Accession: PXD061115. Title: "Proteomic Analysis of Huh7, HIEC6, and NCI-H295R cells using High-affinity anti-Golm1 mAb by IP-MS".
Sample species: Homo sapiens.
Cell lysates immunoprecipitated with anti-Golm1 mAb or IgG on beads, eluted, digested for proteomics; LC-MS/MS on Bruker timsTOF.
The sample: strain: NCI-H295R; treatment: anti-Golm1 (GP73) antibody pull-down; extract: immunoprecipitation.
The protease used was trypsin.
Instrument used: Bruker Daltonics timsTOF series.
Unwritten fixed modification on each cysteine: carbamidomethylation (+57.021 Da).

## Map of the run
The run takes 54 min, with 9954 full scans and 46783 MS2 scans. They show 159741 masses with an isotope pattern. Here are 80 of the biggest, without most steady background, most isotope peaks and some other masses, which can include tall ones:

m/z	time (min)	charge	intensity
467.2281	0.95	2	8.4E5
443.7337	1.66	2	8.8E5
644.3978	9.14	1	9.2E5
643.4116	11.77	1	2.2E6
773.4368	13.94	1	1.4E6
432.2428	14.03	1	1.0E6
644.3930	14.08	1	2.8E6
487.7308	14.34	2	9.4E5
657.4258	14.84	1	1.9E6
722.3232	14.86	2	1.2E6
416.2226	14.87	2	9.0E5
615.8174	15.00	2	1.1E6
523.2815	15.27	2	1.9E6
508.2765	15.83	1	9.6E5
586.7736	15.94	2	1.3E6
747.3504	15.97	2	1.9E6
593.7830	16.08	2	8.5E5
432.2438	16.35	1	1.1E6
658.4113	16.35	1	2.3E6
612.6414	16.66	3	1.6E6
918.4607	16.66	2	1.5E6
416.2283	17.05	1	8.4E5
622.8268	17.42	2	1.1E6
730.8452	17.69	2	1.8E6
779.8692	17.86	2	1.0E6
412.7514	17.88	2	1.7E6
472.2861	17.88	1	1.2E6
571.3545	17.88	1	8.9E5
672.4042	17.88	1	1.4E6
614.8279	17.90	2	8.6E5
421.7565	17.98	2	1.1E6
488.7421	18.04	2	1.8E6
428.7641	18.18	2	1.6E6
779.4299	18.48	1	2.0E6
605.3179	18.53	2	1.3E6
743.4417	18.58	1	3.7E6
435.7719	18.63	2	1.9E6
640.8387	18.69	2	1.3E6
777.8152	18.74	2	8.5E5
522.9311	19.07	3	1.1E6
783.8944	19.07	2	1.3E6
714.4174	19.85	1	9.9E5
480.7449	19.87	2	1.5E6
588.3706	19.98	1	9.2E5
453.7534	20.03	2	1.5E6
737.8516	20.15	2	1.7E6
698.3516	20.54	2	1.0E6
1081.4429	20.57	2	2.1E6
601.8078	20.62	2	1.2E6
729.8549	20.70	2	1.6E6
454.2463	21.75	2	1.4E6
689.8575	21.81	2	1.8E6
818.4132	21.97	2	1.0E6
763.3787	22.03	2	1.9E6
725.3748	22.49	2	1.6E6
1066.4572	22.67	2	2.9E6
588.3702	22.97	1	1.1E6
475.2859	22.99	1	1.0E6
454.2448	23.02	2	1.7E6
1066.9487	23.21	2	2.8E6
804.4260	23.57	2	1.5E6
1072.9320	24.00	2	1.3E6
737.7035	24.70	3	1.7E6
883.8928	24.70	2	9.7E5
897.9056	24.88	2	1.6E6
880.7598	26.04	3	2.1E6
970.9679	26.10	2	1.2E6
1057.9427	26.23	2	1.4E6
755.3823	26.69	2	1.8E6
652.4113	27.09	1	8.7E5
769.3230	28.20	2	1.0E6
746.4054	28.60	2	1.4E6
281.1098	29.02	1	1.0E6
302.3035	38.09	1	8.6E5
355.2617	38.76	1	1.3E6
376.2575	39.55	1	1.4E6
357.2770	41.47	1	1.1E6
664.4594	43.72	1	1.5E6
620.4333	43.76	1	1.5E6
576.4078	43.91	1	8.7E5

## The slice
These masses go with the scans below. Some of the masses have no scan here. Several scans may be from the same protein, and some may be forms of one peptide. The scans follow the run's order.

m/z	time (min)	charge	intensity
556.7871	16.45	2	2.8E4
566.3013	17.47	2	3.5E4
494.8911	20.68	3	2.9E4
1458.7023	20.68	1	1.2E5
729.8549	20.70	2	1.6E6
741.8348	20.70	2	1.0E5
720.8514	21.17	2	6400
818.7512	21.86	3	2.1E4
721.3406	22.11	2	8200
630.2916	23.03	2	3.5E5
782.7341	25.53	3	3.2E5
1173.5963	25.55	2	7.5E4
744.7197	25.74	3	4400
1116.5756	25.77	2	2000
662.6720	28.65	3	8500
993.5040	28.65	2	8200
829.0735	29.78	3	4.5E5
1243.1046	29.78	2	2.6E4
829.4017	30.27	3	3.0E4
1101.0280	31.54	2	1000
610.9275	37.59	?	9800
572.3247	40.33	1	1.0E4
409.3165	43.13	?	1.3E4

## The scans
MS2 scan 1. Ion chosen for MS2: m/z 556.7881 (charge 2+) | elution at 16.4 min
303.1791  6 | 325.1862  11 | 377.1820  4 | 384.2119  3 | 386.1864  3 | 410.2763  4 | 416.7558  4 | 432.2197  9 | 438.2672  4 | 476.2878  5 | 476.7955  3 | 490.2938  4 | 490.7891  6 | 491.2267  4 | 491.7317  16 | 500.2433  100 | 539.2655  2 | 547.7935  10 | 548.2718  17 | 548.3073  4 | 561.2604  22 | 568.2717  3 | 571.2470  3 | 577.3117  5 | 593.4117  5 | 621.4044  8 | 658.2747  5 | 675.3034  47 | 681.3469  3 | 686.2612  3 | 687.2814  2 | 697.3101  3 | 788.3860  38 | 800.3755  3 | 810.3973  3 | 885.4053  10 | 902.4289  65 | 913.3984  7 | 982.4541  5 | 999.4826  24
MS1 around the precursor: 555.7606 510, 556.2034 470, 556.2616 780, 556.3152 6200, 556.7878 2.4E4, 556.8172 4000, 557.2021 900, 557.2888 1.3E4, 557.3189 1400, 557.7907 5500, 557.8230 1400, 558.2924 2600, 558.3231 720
Fragment ions: 303.1791 is y(2), 325.1862 is b(3), 386.1864 is y(6)-NH3(2+), 410.2763 is a(4), 432.2197 is y(3), 438.2672 is b(4), 491.7317 is y(8)-NH3(2+), 500.2433 is y(8)(2+), 548.2718 is prec-NH3(2+), 561.2604 is y(4), 568.2717 is int PNLNE, 658.2747 is y(5)-NH3, 675.3034 is y(5), 697.3101 is int PNLNEE, 788.3860 is y(6), 810.3973 is b(7), 885.4053 is y(7)-NH3, 902.4289 is y(7), 982.4541 is y(8)-NH3, 999.4826 is y(8)
Assignment: LPNLNEEQR (very strong)

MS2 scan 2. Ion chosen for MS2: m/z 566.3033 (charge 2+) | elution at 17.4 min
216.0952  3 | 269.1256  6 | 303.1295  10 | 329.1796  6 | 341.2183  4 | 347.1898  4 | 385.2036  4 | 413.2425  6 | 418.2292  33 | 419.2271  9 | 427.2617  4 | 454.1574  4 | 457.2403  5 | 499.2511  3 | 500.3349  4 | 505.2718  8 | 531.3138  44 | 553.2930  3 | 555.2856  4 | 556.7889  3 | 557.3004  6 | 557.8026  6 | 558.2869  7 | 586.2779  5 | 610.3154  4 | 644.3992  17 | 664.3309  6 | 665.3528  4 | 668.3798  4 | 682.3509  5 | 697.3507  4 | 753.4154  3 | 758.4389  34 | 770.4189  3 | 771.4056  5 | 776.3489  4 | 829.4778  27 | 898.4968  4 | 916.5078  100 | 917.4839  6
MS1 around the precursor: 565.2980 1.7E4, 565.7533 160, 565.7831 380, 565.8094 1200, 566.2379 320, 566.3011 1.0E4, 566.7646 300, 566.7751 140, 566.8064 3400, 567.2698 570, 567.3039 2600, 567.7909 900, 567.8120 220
Fragment ions: 216.0952 is b(2), 303.1295 is b(3), 329.1796 is y(3)-H2O, 341.2183 is int NLL, 347.1898 is y(3), 418.2292 is y(4), 531.3138 is y(5), 557.3004 is prec-H2O(2+), 557.8026 is prec-H2O(2+) 13C, 644.3992 is y(6), 697.3507 is b(7)-NH3, 758.4389 is y(7), 829.4778 is y(8), 898.4968 is y(9)-H2O, 916.5078 is y(9)
Assignment: SQSANLLAEAK (very strong)

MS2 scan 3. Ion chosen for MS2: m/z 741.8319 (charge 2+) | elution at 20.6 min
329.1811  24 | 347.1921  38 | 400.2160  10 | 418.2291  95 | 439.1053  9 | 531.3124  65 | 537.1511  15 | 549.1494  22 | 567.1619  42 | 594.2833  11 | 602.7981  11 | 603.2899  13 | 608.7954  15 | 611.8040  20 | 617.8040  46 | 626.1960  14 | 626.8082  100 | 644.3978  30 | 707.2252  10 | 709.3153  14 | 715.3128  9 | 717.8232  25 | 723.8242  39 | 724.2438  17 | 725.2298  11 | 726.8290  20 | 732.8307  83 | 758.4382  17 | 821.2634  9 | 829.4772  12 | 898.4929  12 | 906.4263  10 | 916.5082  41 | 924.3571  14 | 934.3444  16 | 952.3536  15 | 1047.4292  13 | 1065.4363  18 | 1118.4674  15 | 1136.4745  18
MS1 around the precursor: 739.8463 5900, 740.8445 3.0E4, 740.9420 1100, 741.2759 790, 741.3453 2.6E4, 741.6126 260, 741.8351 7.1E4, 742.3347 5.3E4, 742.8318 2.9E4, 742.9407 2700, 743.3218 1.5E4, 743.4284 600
Against scan 2, the neutral mass is about 351.06 Da heavier. Recurring here: that scan's y(3), y(4), y(5), y(6), y(7), y(8) and y(9). Moved by the same mass: scan 2's b(2) to 567.1619 (b(5) here).
Fragment ions: 329.1811 is y(3)-H2O, 347.1921 is y(3), 400.2160 is y(4)-H2O, 418.2291 is y(4), 439.1053 is b(4), 531.3124 is y(5), 549.1494 is b(5)-H2O, 567.1619 is b(5), 644.3978 is y(6), 707.2252 is b(7)-H2O, 725.2298 is b(7), 732.8307 is prec-H2O(2+), 758.4382 is y(7), 821.2634 is b(8)-H2O, 829.4772 is y(8), 898.4929 is y(9)-H2O, 916.5082 is y(9), 924.3571 is a(9), 934.3444 is b(9)-H2O, 952.3536 is b(9), 1047.4292 is b(10)-H2O, 1065.4363 is b(10), 1118.4674 is b(11)-H2O, 1136.4745 is b(11)
Assignment: DDPSQSANLLAEAK + an aluminium ion in place of three protons (+23.958 Da) (site open) (strong)

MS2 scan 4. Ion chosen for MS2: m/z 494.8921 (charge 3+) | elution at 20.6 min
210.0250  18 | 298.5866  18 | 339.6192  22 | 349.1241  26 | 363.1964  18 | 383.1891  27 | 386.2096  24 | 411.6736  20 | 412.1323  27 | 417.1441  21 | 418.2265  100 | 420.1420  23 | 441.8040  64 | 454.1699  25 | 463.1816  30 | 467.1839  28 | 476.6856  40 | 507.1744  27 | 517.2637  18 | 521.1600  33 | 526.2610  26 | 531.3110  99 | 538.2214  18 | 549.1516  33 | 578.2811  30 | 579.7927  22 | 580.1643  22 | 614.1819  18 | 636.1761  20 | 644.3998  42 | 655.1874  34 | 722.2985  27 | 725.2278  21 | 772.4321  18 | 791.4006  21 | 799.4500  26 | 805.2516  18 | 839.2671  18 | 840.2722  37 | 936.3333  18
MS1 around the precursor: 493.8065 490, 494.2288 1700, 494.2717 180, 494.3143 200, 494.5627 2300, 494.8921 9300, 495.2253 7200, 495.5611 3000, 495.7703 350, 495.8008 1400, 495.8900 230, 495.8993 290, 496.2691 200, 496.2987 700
Fragment ions: 418.2265 is y(4), 531.3110 is y(5), 549.1516 is b(5)-H2O, 636.1761 is b(6)-H2O, 644.3998 is y(6), 725.2278 is b(7), 839.2671 is b(8)
Assignment: DDPSQSANLLAEAK with an aluminium ion in place of three protons (+23.958 Da); the site is not settled (weak)

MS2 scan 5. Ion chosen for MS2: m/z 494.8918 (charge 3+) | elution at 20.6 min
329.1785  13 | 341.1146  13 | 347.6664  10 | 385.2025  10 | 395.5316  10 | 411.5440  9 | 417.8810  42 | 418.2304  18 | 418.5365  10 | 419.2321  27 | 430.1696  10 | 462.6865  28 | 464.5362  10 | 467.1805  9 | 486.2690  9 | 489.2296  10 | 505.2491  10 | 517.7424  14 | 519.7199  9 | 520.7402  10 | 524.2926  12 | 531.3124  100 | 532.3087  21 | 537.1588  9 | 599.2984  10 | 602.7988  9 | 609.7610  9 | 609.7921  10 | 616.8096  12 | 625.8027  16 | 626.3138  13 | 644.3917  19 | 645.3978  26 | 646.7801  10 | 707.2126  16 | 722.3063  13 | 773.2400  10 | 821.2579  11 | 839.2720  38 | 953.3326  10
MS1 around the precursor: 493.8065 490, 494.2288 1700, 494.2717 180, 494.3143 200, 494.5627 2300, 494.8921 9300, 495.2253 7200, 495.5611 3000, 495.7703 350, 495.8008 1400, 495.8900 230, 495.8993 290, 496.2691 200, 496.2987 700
Fragment ions: 329.1785 is y(3)-H2O, 418.2304 is y(4), 531.3124 is y(5), 644.3917 is y(6), 707.2126 is b(7)-H2O, 821.2579 is b(8)-H2O, 839.2720 is b(8)
Assignment: DDPSQSANLLAEAK with an aluminium ion in place of three protons (+23.958 Da); the site is not settled (weak)

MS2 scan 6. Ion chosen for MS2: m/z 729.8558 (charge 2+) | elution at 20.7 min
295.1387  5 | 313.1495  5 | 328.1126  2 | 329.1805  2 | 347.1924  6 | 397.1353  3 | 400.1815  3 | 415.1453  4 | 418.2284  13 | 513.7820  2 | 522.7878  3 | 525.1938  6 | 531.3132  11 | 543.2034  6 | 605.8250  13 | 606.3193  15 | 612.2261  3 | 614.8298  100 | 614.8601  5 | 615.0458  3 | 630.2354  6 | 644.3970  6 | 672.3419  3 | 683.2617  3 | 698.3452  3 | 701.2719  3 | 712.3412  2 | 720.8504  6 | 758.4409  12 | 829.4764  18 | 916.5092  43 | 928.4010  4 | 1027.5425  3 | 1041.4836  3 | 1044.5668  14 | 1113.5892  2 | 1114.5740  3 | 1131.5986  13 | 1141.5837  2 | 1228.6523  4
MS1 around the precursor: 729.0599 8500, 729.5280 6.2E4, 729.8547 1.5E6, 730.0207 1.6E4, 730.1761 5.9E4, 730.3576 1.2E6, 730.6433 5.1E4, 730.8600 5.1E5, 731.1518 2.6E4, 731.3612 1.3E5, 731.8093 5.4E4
Against scan 3, this peptide measures about 23.95 Da lighter. Shared peaks include scan 3's y(3), y(4), y(5), y(6), y(7), y(8) and y(9). Shifted by that mass: that scan's b(4) to 415.1453, b(5) to 543.2034, b(7) to 701.2719, b(9) to 928.4010, b(10) to 1041.4836.
Fragment ions: 295.1387 is int PSQ-H2O, 313.1495 is int PSQ, 328.1126 is b(3), 329.1805 is y(3)-H2O, 347.1924 is y(3), 397.1353 is b(4)-H2O, 400.1815 is int PSQS, 415.1453 is b(4), 418.2284 is y(4), 513.7820 is y(10)-H2O(2+), 522.7878 is y(10)(2+), 525.1938 is b(5)-H2O, 531.3132 is y(5), 543.2034 is b(5), 605.8250 is y(12)-H2O(2+), 606.3193 is y(12)-NH3(2+), 612.2261 is b(6)-H2O, 614.8298 is y(12)(2+), 630.2354 is b(6), 644.3970 is y(6), 672.3419 is y(13)(2+), 683.2617 is b(7)-H2O, 701.2719 is b(7), 720.8504 is prec-H2O(2+), 758.4409 is y(7), 829.4764 is y(8), 916.5092 is y(9), 928.4010 is b(9), 1027.5425 is y(10)-NH3, 1041.4836 is b(10), 1044.5668 is y(10), 1113.5892 is y(11)-H2O, 1114.5740 is y(11)-NH3, 1131.5986 is y(11), 1228.6523 is y(12)
Assignment: DDPSQSANLLAEAK (very strong)

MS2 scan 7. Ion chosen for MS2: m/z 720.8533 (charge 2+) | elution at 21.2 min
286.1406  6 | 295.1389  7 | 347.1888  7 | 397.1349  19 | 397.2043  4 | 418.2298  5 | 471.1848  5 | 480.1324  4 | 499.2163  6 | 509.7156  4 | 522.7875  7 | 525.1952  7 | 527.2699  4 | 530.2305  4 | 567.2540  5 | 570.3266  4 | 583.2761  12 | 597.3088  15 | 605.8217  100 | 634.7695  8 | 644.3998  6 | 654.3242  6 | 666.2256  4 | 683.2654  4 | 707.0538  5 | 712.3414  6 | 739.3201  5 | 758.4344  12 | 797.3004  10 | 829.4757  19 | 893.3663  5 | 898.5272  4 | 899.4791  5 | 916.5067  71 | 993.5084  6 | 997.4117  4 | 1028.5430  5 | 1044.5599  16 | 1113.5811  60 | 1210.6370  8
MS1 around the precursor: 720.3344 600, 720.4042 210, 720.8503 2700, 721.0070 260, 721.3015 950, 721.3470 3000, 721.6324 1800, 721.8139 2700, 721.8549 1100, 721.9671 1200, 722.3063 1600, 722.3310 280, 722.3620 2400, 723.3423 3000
Relative to scan 6, this peptide measures about 18.01 Da lighter. Recurring here: scan 6's y(3), y(4), y(6), y(7), y(8), y(9), y(10) and y(10)(2+). Moved by the same mass: scan 6's b(4) to 397.1349, b(5) to 525.1952, b(7) to 683.2654, y(11) to 1113.5811, y(12) to 1210.6370.
Fragment ions: 295.1389 is int PS[-18.0106]Q, 347.1888 is y(3), 397.1349 is b(4), 418.2298 is y(4), 522.7875 is y(10)(2+), 525.1952 is b(5), 567.2540 is int PS[-18.0106]QSAN, 597.3088 is y(12)-NH3(2+), 605.8217 is y(12)(2+), 644.3998 is y(6), 654.3242 is y(13)-H2O(2+), 666.2256 is b(7)-NH3, 683.2654 is b(7), 712.3414 is prec-NH3(2+), 758.4344 is y(7), 797.3004 is b(8), 829.4757 is y(8), 893.3663 is b(9)-NH3, 899.4791 is y(9)-NH3, 916.5067 is y(9), 1044.5599 is y(10), 1113.5811 is y(11), 1210.6370 is y(12)
Assignment: DDPS[-18.0106]QSANLLAEAK (strong)

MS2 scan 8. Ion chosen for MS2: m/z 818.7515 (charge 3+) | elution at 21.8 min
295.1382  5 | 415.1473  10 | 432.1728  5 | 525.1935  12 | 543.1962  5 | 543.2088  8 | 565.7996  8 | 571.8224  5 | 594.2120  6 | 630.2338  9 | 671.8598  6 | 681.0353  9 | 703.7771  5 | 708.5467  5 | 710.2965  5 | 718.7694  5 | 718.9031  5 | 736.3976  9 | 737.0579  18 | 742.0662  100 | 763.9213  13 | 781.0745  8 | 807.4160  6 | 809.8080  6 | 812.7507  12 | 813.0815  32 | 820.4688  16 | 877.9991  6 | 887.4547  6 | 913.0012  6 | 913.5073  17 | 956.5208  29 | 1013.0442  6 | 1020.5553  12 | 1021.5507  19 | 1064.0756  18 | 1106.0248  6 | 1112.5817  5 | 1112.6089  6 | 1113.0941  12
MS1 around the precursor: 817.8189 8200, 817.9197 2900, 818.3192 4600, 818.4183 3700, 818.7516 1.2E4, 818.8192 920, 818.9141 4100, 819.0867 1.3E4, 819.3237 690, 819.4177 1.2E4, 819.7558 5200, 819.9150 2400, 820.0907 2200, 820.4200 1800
Against scan 6, this peptide measures about 995.54 Da heavier. Recurring here: that scan's b(4), b(5) and b(6). Moved by the same mass, divided by the ion's charge: scan 6's y(10)(2+) to 1020.5553 (y(19)(2+) here), y(12)(2+) to 1112.6089 (y(21)(2+) here).
Fragment ions: 415.1473 is b(4), 525.1935 is b(5)-H2O, 543.2088 is b(5), 571.8224 is y(10)(2+), 630.2338 is b(6), 671.8598 is y(12)(2+), 742.0662 is y(21)(3+), 763.9213 is y(14)(2+), 812.7507 is prec-H2O(3+), 813.0815 is prec-NH3(3+), 820.4688 is y(15)(2+), 913.0012 is y(17)(2+), 956.5208 is y(18)(2+), 1020.5553 is y(19)(2+), 1064.0756 is y(20)(2+), 1112.6089 is y(21)(2+)
Assignment: DDPSQSANLLAEAKKLNESQAPK (strong)

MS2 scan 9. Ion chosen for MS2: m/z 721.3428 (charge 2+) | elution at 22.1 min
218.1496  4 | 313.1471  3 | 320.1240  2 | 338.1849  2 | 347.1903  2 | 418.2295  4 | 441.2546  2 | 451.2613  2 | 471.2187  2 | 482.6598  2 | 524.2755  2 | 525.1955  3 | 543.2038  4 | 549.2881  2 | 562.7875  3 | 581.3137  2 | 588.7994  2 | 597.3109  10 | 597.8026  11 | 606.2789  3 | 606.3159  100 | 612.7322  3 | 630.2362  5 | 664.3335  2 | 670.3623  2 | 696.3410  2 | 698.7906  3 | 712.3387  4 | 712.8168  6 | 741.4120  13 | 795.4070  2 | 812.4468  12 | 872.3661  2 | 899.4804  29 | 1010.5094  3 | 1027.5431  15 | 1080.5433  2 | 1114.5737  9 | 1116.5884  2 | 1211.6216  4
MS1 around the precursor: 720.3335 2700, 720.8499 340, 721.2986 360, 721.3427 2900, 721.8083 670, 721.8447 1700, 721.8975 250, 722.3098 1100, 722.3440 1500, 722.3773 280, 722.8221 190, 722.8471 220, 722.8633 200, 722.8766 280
Compared with scan 6, the neutral mass is about 17.03 Da lighter. Recurring here: scan 6's b(5), b(6), y(3) and y(4). Moved by the same mass: scan 6's y(7) to 741.4120, y(8) to 812.4468, y(9) to 899.4804, y(10) to 1027.5431, y(11) to 1114.5737.
Fragment ions: 218.1496 is y(2), 347.1903 is y(3), 418.2295 is y(4), 471.2187 is int PSQSA, 525.1955 is b(5)-H2O, 543.2038 is b(5), 597.3109 is y(12)-H2O(2+), 597.8026 is y(12)-NH3(2+), 606.3159 is y(12)(2+), 630.2362 is b(6), 712.3387 is prec-H2O(2+), 741.4120 is y(7), 812.4468 is y(8), 899.4804 is y(9), 1010.5094 is y(10)-NH3, 1027.5431 is y(10), 1114.5737 is y(11), 1211.6216 is y(12)
Assignment: DDPSQSAN[-17.0265]LLAEAK (moderate)

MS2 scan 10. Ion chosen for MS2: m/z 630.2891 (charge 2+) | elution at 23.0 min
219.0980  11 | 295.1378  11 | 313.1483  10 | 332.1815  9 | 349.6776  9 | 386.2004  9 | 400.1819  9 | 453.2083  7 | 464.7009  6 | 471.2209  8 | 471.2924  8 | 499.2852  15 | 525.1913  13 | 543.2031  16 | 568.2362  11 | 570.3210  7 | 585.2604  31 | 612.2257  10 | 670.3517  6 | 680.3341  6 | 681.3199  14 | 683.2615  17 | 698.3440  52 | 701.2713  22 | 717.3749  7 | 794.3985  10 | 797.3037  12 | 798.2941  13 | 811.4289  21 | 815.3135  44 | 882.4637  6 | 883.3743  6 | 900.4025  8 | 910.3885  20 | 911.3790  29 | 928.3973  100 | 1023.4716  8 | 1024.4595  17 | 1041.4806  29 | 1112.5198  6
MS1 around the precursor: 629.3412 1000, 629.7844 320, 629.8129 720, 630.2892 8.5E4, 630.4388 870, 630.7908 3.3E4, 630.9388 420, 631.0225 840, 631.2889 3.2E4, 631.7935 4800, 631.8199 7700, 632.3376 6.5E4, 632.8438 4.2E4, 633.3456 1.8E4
Relative to scan 6, this peptide measures about 199.13 Da lighter. Recurring here: that scan's b(5), b(7), b(9) and b(10). Shifted by that mass: that scan's y(4) to 219.0980 (y(2) here), y(5) to 332.1815 (y(3) here), y(9) to 717.3749 (y(7) here).
Fragment ions: 219.0980 is y(2), 295.1378 is int PSQ-H2O, 313.1483 is int PSQ, 332.1815 is y(3), 386.2004 is int SANL, 400.1819 is int PSQS, 471.2209 is int PSQSA, 525.1913 is b(5)-H2O, 543.2031 is b(5), 585.2604 is int PSQSAN, 612.2257 is b(6)-H2O, 683.2615 is b(7)-H2O, 701.2713 is b(7), 717.3749 is y(7), 797.3037 is b(8)-H2O, 798.2941 is b(8)-NH3, 815.3135 is b(8), 900.4025 is a(9), 910.3885 is b(9)-H2O, 911.3790 is b(9)-NH3, 928.3973 is b(9), 1023.4716 is b(10)-H2O, 1024.4595 is b(10)-NH3, 1041.4806 is b(10), 1112.5198 is b(11)
Assignment: DDPSQSANLLAE (very strong)

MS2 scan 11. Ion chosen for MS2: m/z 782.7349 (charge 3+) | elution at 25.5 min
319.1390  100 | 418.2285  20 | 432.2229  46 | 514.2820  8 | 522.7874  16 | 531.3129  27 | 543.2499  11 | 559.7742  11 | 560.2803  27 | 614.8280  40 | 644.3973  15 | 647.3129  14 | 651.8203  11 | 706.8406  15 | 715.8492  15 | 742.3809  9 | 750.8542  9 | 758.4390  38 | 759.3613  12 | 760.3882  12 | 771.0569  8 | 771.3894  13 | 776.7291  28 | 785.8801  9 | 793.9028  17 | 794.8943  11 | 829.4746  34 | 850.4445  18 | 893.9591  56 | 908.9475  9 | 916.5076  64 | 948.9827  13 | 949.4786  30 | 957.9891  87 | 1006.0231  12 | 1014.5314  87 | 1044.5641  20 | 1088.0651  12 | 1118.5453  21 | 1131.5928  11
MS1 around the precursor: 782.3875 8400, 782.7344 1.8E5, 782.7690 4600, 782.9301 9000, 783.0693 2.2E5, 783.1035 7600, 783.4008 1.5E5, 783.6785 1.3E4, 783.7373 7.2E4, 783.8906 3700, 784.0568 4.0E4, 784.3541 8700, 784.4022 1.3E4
Relative to scan 6, this peptide measures about 887.49 Da heavier. Shared peaks include that scan's y(6), y(7), y(8), y(9), y(10), y(10)(2+), y(11) and y(12)(2+).
Fragment ions: 319.1390 is b(3), 418.2285 is y(4), 432.2229 is b(4), 514.2820 is y(5)-NH3, 522.7874 is y(10)(2+), 531.3129 is y(5), 543.2499 is b(5)-NH3, 559.7742 is b(10)(2+), 560.2803 is b(5), 614.8280 is y(12)(2+), 644.3973 is y(6), 647.3129 is b(6), 651.8203 is b(12)(2+), 706.8406 is b(13)-H2O(2+), 715.8492 is b(13)(2+), 742.3809 is b(7)-H2O, 750.8542 is b(14)-NH3(2+), 758.4390 is y(7), 759.3613 is b(14)(2+), 776.7291 is prec-H2O(3+), 785.8801 is b(15)-H2O(2+), 793.9028 is y(15)(2+), 829.4746 is y(8), 850.4445 is y(16)(2+), 893.9591 is y(17)(2+), 916.5076 is y(9), 948.9827 is y(18)-H2O(2+), 949.4786 is y(18)-NH3(2+), 957.9891 is y(18)(2+), 1006.0231 is y(19)-NH3(2+), 1014.5314 is y(19)(2+), 1044.5641 is y(10), 1088.0651 is y(20)(2+), 1118.5453 is b(10), 1131.5928 is y(11)
Assignment: NGFIQSLKDDPSQSANLLAEAK (very strong)

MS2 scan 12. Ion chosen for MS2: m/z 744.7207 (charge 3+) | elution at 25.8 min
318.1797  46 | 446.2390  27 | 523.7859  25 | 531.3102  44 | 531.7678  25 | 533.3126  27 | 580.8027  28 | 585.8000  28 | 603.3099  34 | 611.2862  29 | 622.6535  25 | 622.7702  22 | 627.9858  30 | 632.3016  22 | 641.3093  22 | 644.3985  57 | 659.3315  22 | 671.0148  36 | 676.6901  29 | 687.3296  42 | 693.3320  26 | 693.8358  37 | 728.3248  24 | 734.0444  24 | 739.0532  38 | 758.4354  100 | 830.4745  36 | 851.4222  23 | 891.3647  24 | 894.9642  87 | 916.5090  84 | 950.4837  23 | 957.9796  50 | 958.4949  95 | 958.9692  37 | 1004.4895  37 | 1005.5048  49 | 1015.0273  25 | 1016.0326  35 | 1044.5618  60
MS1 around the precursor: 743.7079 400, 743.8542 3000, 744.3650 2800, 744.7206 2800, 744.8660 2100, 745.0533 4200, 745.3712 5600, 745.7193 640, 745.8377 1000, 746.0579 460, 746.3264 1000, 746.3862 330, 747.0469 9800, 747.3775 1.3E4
Relative to scan 11, the neutral mass is about 114.04 Da lighter. Shared peaks include scan 11's y(5), y(6), y(7), y(9), y(10) and y(18)(2+). Moved by the same mass: scan 11's b(4) to 318.1797 (b(3) here), b(5) to 446.2390 (b(4) here), b(10) to 1004.4895 (b(9) here).
Fragment ions: 318.1797 is b(3), 446.2390 is b(4), 531.3102 is y(5), 585.8000 is b(11)-H2O(2+), 644.3985 is y(6), 676.6901 is y(19)(3+), 693.3320 is b(13)-H2O(2+), 693.8358 is b(13)-NH3(2+), 739.0532 is prec-NH3(3+), 758.4354 is y(7), 851.4222 is b(16)(2+), 916.5090 is y(9), 957.9796 is y(18)(2+), 1004.4895 is b(9), 1044.5618 is y(10)
Assignment: GFIQSLKDDPSQSANLLAEAK (strong)

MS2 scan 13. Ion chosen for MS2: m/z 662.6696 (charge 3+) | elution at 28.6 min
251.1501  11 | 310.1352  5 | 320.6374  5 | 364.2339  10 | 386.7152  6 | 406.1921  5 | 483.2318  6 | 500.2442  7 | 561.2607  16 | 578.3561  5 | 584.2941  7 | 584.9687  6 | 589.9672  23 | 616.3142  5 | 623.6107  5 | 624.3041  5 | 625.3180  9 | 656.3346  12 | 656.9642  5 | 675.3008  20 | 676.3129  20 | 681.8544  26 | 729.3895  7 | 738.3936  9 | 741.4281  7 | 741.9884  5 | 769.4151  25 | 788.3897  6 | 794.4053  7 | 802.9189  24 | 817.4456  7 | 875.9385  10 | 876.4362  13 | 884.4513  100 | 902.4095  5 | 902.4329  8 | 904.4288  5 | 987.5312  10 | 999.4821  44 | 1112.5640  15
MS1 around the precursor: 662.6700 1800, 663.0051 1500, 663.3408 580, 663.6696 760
Compared with scan 1, the neutral mass is about 873.43 Da heavier. Shared peaks include scan 1's y(4), y(5), y(6), y(7), y(8) and y(8)(2+).
Fragment ions: 251.1501 is int LH, 364.2339 is int ILH, 500.2442 is y(8)(2+), 561.2607 is y(4), 589.9672 is y(14)(3+), 616.3142 is y(10)-H2O(2+), 624.3041 is b(5), 625.3180 is y(10)(2+), 675.3008 is y(5), 681.8544 is y(11)(2+), 729.3895 is y(12)-H2O(2+), 738.3936 is y(12)(2+), 788.3897 is y(6), 794.4053 is y(13)-NH3(2+), 802.9189 is y(13)(2+), 875.9385 is y(14)-NH3(2+), 876.4362 is y(14)-NH3(2+) 13C, 884.4513 is y(14)(2+), 902.4329 is y(7), 987.5312 is b(8), 999.4821 is y(8), 1112.5640 is y(9)
Assignment: AFYEILHLPNLNEEQR (very strong)

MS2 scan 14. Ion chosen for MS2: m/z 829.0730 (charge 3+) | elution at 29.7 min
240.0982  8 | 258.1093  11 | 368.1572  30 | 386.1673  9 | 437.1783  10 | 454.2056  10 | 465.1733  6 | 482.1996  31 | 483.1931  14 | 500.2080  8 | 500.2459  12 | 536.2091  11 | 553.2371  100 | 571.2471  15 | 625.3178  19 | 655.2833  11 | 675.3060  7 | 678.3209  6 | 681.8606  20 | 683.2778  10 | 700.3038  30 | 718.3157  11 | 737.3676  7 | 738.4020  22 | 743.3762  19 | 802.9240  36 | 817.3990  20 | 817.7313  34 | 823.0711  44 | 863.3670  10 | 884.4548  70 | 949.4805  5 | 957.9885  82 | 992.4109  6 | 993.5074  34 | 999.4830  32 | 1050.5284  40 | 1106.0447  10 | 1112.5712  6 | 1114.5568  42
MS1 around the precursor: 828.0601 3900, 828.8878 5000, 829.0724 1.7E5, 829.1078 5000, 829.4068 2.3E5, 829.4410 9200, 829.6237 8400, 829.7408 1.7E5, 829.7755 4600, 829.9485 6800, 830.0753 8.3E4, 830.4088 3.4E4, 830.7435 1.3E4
Compared with scan 13, the neutral mass is about 499.21 Da heavier. Shared peaks include that scan's y(8), y(8)(2+), y(9), y(10)(2+), y(11)(2+), y(12)(2+), y(13)(2+) and y(14)(2+).
Fragment ions: 240.0982 is b(2)-H2O, 258.1093 is b(2), 368.1572 is b(3)-H2O, 386.1673 is b(3), 482.1996 is b(4)-H2O, 500.2080 is b(4), 500.2459 is y(8)(2+), 553.2371 is b(5)-H2O, 571.2471 is b(5), 625.3178 is y(10)(2+), 675.3060 is y(5), 678.3209 is b(11)-H2O(2+), 681.8606 is y(11)(2+), 700.3038 is b(6)-H2O, 718.3157 is b(6), 738.4020 is y(12)(2+), 743.3762 is y(18)(3+), 802.9240 is y(13)(2+), 823.0711 is prec-H2O(3+), 863.3670 is b(7)-H2O, 884.4548 is y(14)(2+), 949.4805 is y(15)-NH3(2+), 957.9885 is y(15)(2+), 992.4109 is b(8)-H2O, 993.5074 is y(16)(2+), 999.4830 is y(8), 1050.5284 is y(17)(2+), 1106.0447 is y(18)-NH3(2+), 1112.5712 is y(9), 1114.5568 is y(18)(2+)
Assignment: EQQNAFYEILHLPNLNEEQR (very strong)

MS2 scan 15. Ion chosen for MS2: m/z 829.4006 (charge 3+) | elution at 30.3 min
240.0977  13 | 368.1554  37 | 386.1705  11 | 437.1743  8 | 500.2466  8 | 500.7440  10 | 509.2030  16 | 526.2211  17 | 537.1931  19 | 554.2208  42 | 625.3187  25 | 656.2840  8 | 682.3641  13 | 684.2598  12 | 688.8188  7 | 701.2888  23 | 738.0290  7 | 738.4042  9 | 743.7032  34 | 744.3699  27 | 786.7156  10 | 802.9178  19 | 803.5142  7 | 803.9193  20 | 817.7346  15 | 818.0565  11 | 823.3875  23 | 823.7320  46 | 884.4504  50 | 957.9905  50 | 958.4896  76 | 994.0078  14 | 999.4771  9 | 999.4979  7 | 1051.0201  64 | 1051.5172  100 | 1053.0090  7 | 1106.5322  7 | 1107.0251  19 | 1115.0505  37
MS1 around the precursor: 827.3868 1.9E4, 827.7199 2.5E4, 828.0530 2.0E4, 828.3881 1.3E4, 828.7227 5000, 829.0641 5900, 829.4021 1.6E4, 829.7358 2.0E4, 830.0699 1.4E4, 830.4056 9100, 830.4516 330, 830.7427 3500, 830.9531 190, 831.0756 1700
Compared with scan 14, this peptide measures about 0.98 Da heavier. Shared peaks include that scan's b(3), y(8), y(8)(2+), y(10)(2+), y(12)(2+), y(13)(2+), y(14)(2+) and y(15)(2+). Moved by the same mass, divided by the ion's charge: scan 14's y(17)(2+) to 1051.0201, y(18)(2+) to 1115.0505, y(18)(3+) to 743.7032.
Fragment ions: 240.0977 is b(2)-H2O, 368.1554 is b(3)-H2O, 386.1705 is b(3), 500.2466 is y(8)(2+), 554.2208 is b(5)-H2O, 625.3187 is y(10)(2+), 701.2888 is b(6)-H2O, 738.4042 is y(12)(2+), 743.7032 is y(18)(3+), 744.3699 is b(12)(2+), 802.9178 is y(13)(2+), 823.3875 is prec-H2O(3+), 823.7320 is prec-NH3(3+), 884.4504 is y(14)(2+), 957.9905 is y(15)(2+), 958.4896 is y(15)(2+) 13C, 999.4771 is y(8), 1051.0201 is y(17)(2+), 1051.5172 is y(17)(2+) 13C, 1106.5322 is y(18)-NH3(2+), 1115.0505 is y(18)(2+)
Assignment: EQQN[+0.9840]AFYEILHLPNLNEEQR (moderate)

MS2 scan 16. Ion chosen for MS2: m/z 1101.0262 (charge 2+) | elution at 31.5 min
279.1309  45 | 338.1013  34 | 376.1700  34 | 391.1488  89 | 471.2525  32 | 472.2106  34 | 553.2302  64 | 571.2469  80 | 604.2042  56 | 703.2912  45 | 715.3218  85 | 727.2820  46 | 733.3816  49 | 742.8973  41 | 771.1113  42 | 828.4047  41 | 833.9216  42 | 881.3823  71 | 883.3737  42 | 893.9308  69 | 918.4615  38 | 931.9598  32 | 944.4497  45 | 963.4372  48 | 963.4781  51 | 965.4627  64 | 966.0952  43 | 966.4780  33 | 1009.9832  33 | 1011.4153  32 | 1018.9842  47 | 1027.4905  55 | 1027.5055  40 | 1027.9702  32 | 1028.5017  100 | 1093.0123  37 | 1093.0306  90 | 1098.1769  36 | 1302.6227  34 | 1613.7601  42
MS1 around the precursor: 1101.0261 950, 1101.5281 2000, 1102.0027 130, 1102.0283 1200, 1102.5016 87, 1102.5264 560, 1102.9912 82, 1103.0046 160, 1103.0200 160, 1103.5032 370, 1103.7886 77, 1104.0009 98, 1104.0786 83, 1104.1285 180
Relative to scan 14, this peptide measures about 284.16 Da lighter. Recurring here: scan 14's b(5). Moved by the same mass: scan 14's y(5) to 391.1488 (y(3) here), y(8) to 715.3218 (y(6) here), y(9) to 828.4047 (y(7) here).
Fragment ions: 391.1488 is y(3), 553.2302 is b(5)-H2O, 571.2469 is b(5), 715.3218 is y(6), 733.3816 is y(12)-H2O(2+), 828.4047 is y(7), 881.3823 is b(7), 963.4781 is y(16)-H2O(2+), 965.4627 is y(8), 1018.9842 is b(17)-NH3(2+), 1027.5055 is b(17)(2+), 1613.7601 is y(13)-NH3
Assignment: EQQNAFYEILHLPNLNEE (moderate)

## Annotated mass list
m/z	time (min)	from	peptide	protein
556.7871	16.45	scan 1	LPNLNEEQR	spa of Staphylococcus aureus, a contaminant
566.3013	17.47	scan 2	SQSANLLAEAK	spa of Staphylococcus aureus, a contaminant
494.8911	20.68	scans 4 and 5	DDPSQSANLLAEAK plus an aluminium ion in place of three protons (+23.958 Da), site not determined (only a guess)	spa of Staphylococcus aureus, a contaminant, if the peptide is right
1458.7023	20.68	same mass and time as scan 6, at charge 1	DDPSQSANLLAEAK	spa of Staphylococcus aureus, a contaminant
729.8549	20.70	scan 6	DDPSQSANLLAEAK	spa of Staphylococcus aureus, a contaminant
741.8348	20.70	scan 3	DDPSQSANLLAEAK, carrying an aluminium ion in place of three protons (+23.958 Da) at an undetermined site	spa of Staphylococcus aureus, a contaminant
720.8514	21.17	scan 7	DDPS[-18.0106]QSANLLAEAK	spa of Staphylococcus aureus, a contaminant
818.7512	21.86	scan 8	DDPSQSANLLAEAKKLNESQAPK	spa of Staphylococcus aureus, a contaminant
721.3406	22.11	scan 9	DDPSQSAN[-17.0265]LLAEAK (uncertain)	spa of Staphylococcus aureus, a contaminant, if the peptide is right
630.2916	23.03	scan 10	DDPSQSANLLAE	spa of Staphylococcus aureus, a contaminant
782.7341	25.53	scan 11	NGFIQSLKDDPSQSANLLAEAK	spa of Staphylococcus aureus, a contaminant
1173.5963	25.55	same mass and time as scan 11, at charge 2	NGFIQSLKDDPSQSANLLAEAK	spa of Staphylococcus aureus, a contaminant
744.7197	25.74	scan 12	GFIQSLKDDPSQSANLLAEAK	spa of Staphylococcus aureus, a contaminant
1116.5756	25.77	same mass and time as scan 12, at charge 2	GFIQSLKDDPSQSANLLAEAK	spa of Staphylococcus aureus, a contaminant
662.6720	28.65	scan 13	AFYEILHLPNLNEEQR	spa of Staphylococcus aureus, a contaminant
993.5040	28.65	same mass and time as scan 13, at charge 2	AFYEILHLPNLNEEQR	spa of Staphylococcus aureus, a contaminant
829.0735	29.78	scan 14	EQQNAFYEILHLPNLNEEQR	spa of Staphylococcus aureus, a contaminant
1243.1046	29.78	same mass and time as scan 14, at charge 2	EQQNAFYEILHLPNLNEEQR	spa of Staphylococcus aureus, a contaminant
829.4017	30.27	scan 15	EQQN[+0.9840]AFYEILHLPNLNEEQR (uncertain)	spa of Staphylococcus aureus, a contaminant, if the peptide is right
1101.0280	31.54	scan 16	EQQNAFYEILHLPNLNEE (uncertain)	spa of Staphylococcus aureus, a contaminant, if the peptide is right
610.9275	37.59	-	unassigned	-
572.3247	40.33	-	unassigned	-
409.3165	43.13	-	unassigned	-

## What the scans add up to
- Scans 1, 2, 3, 6, 7, 8, 10, 11, 12, 13 and 14: 9 peptides of Immunoglobulin G-binding protein A (spa, P38507, Staphylococcus aureus), a common contaminant. These scans cover residues 181-211 and 219-238 of its 508 residues. Scans 4, 5, 9, 15 and 16 may belong here too.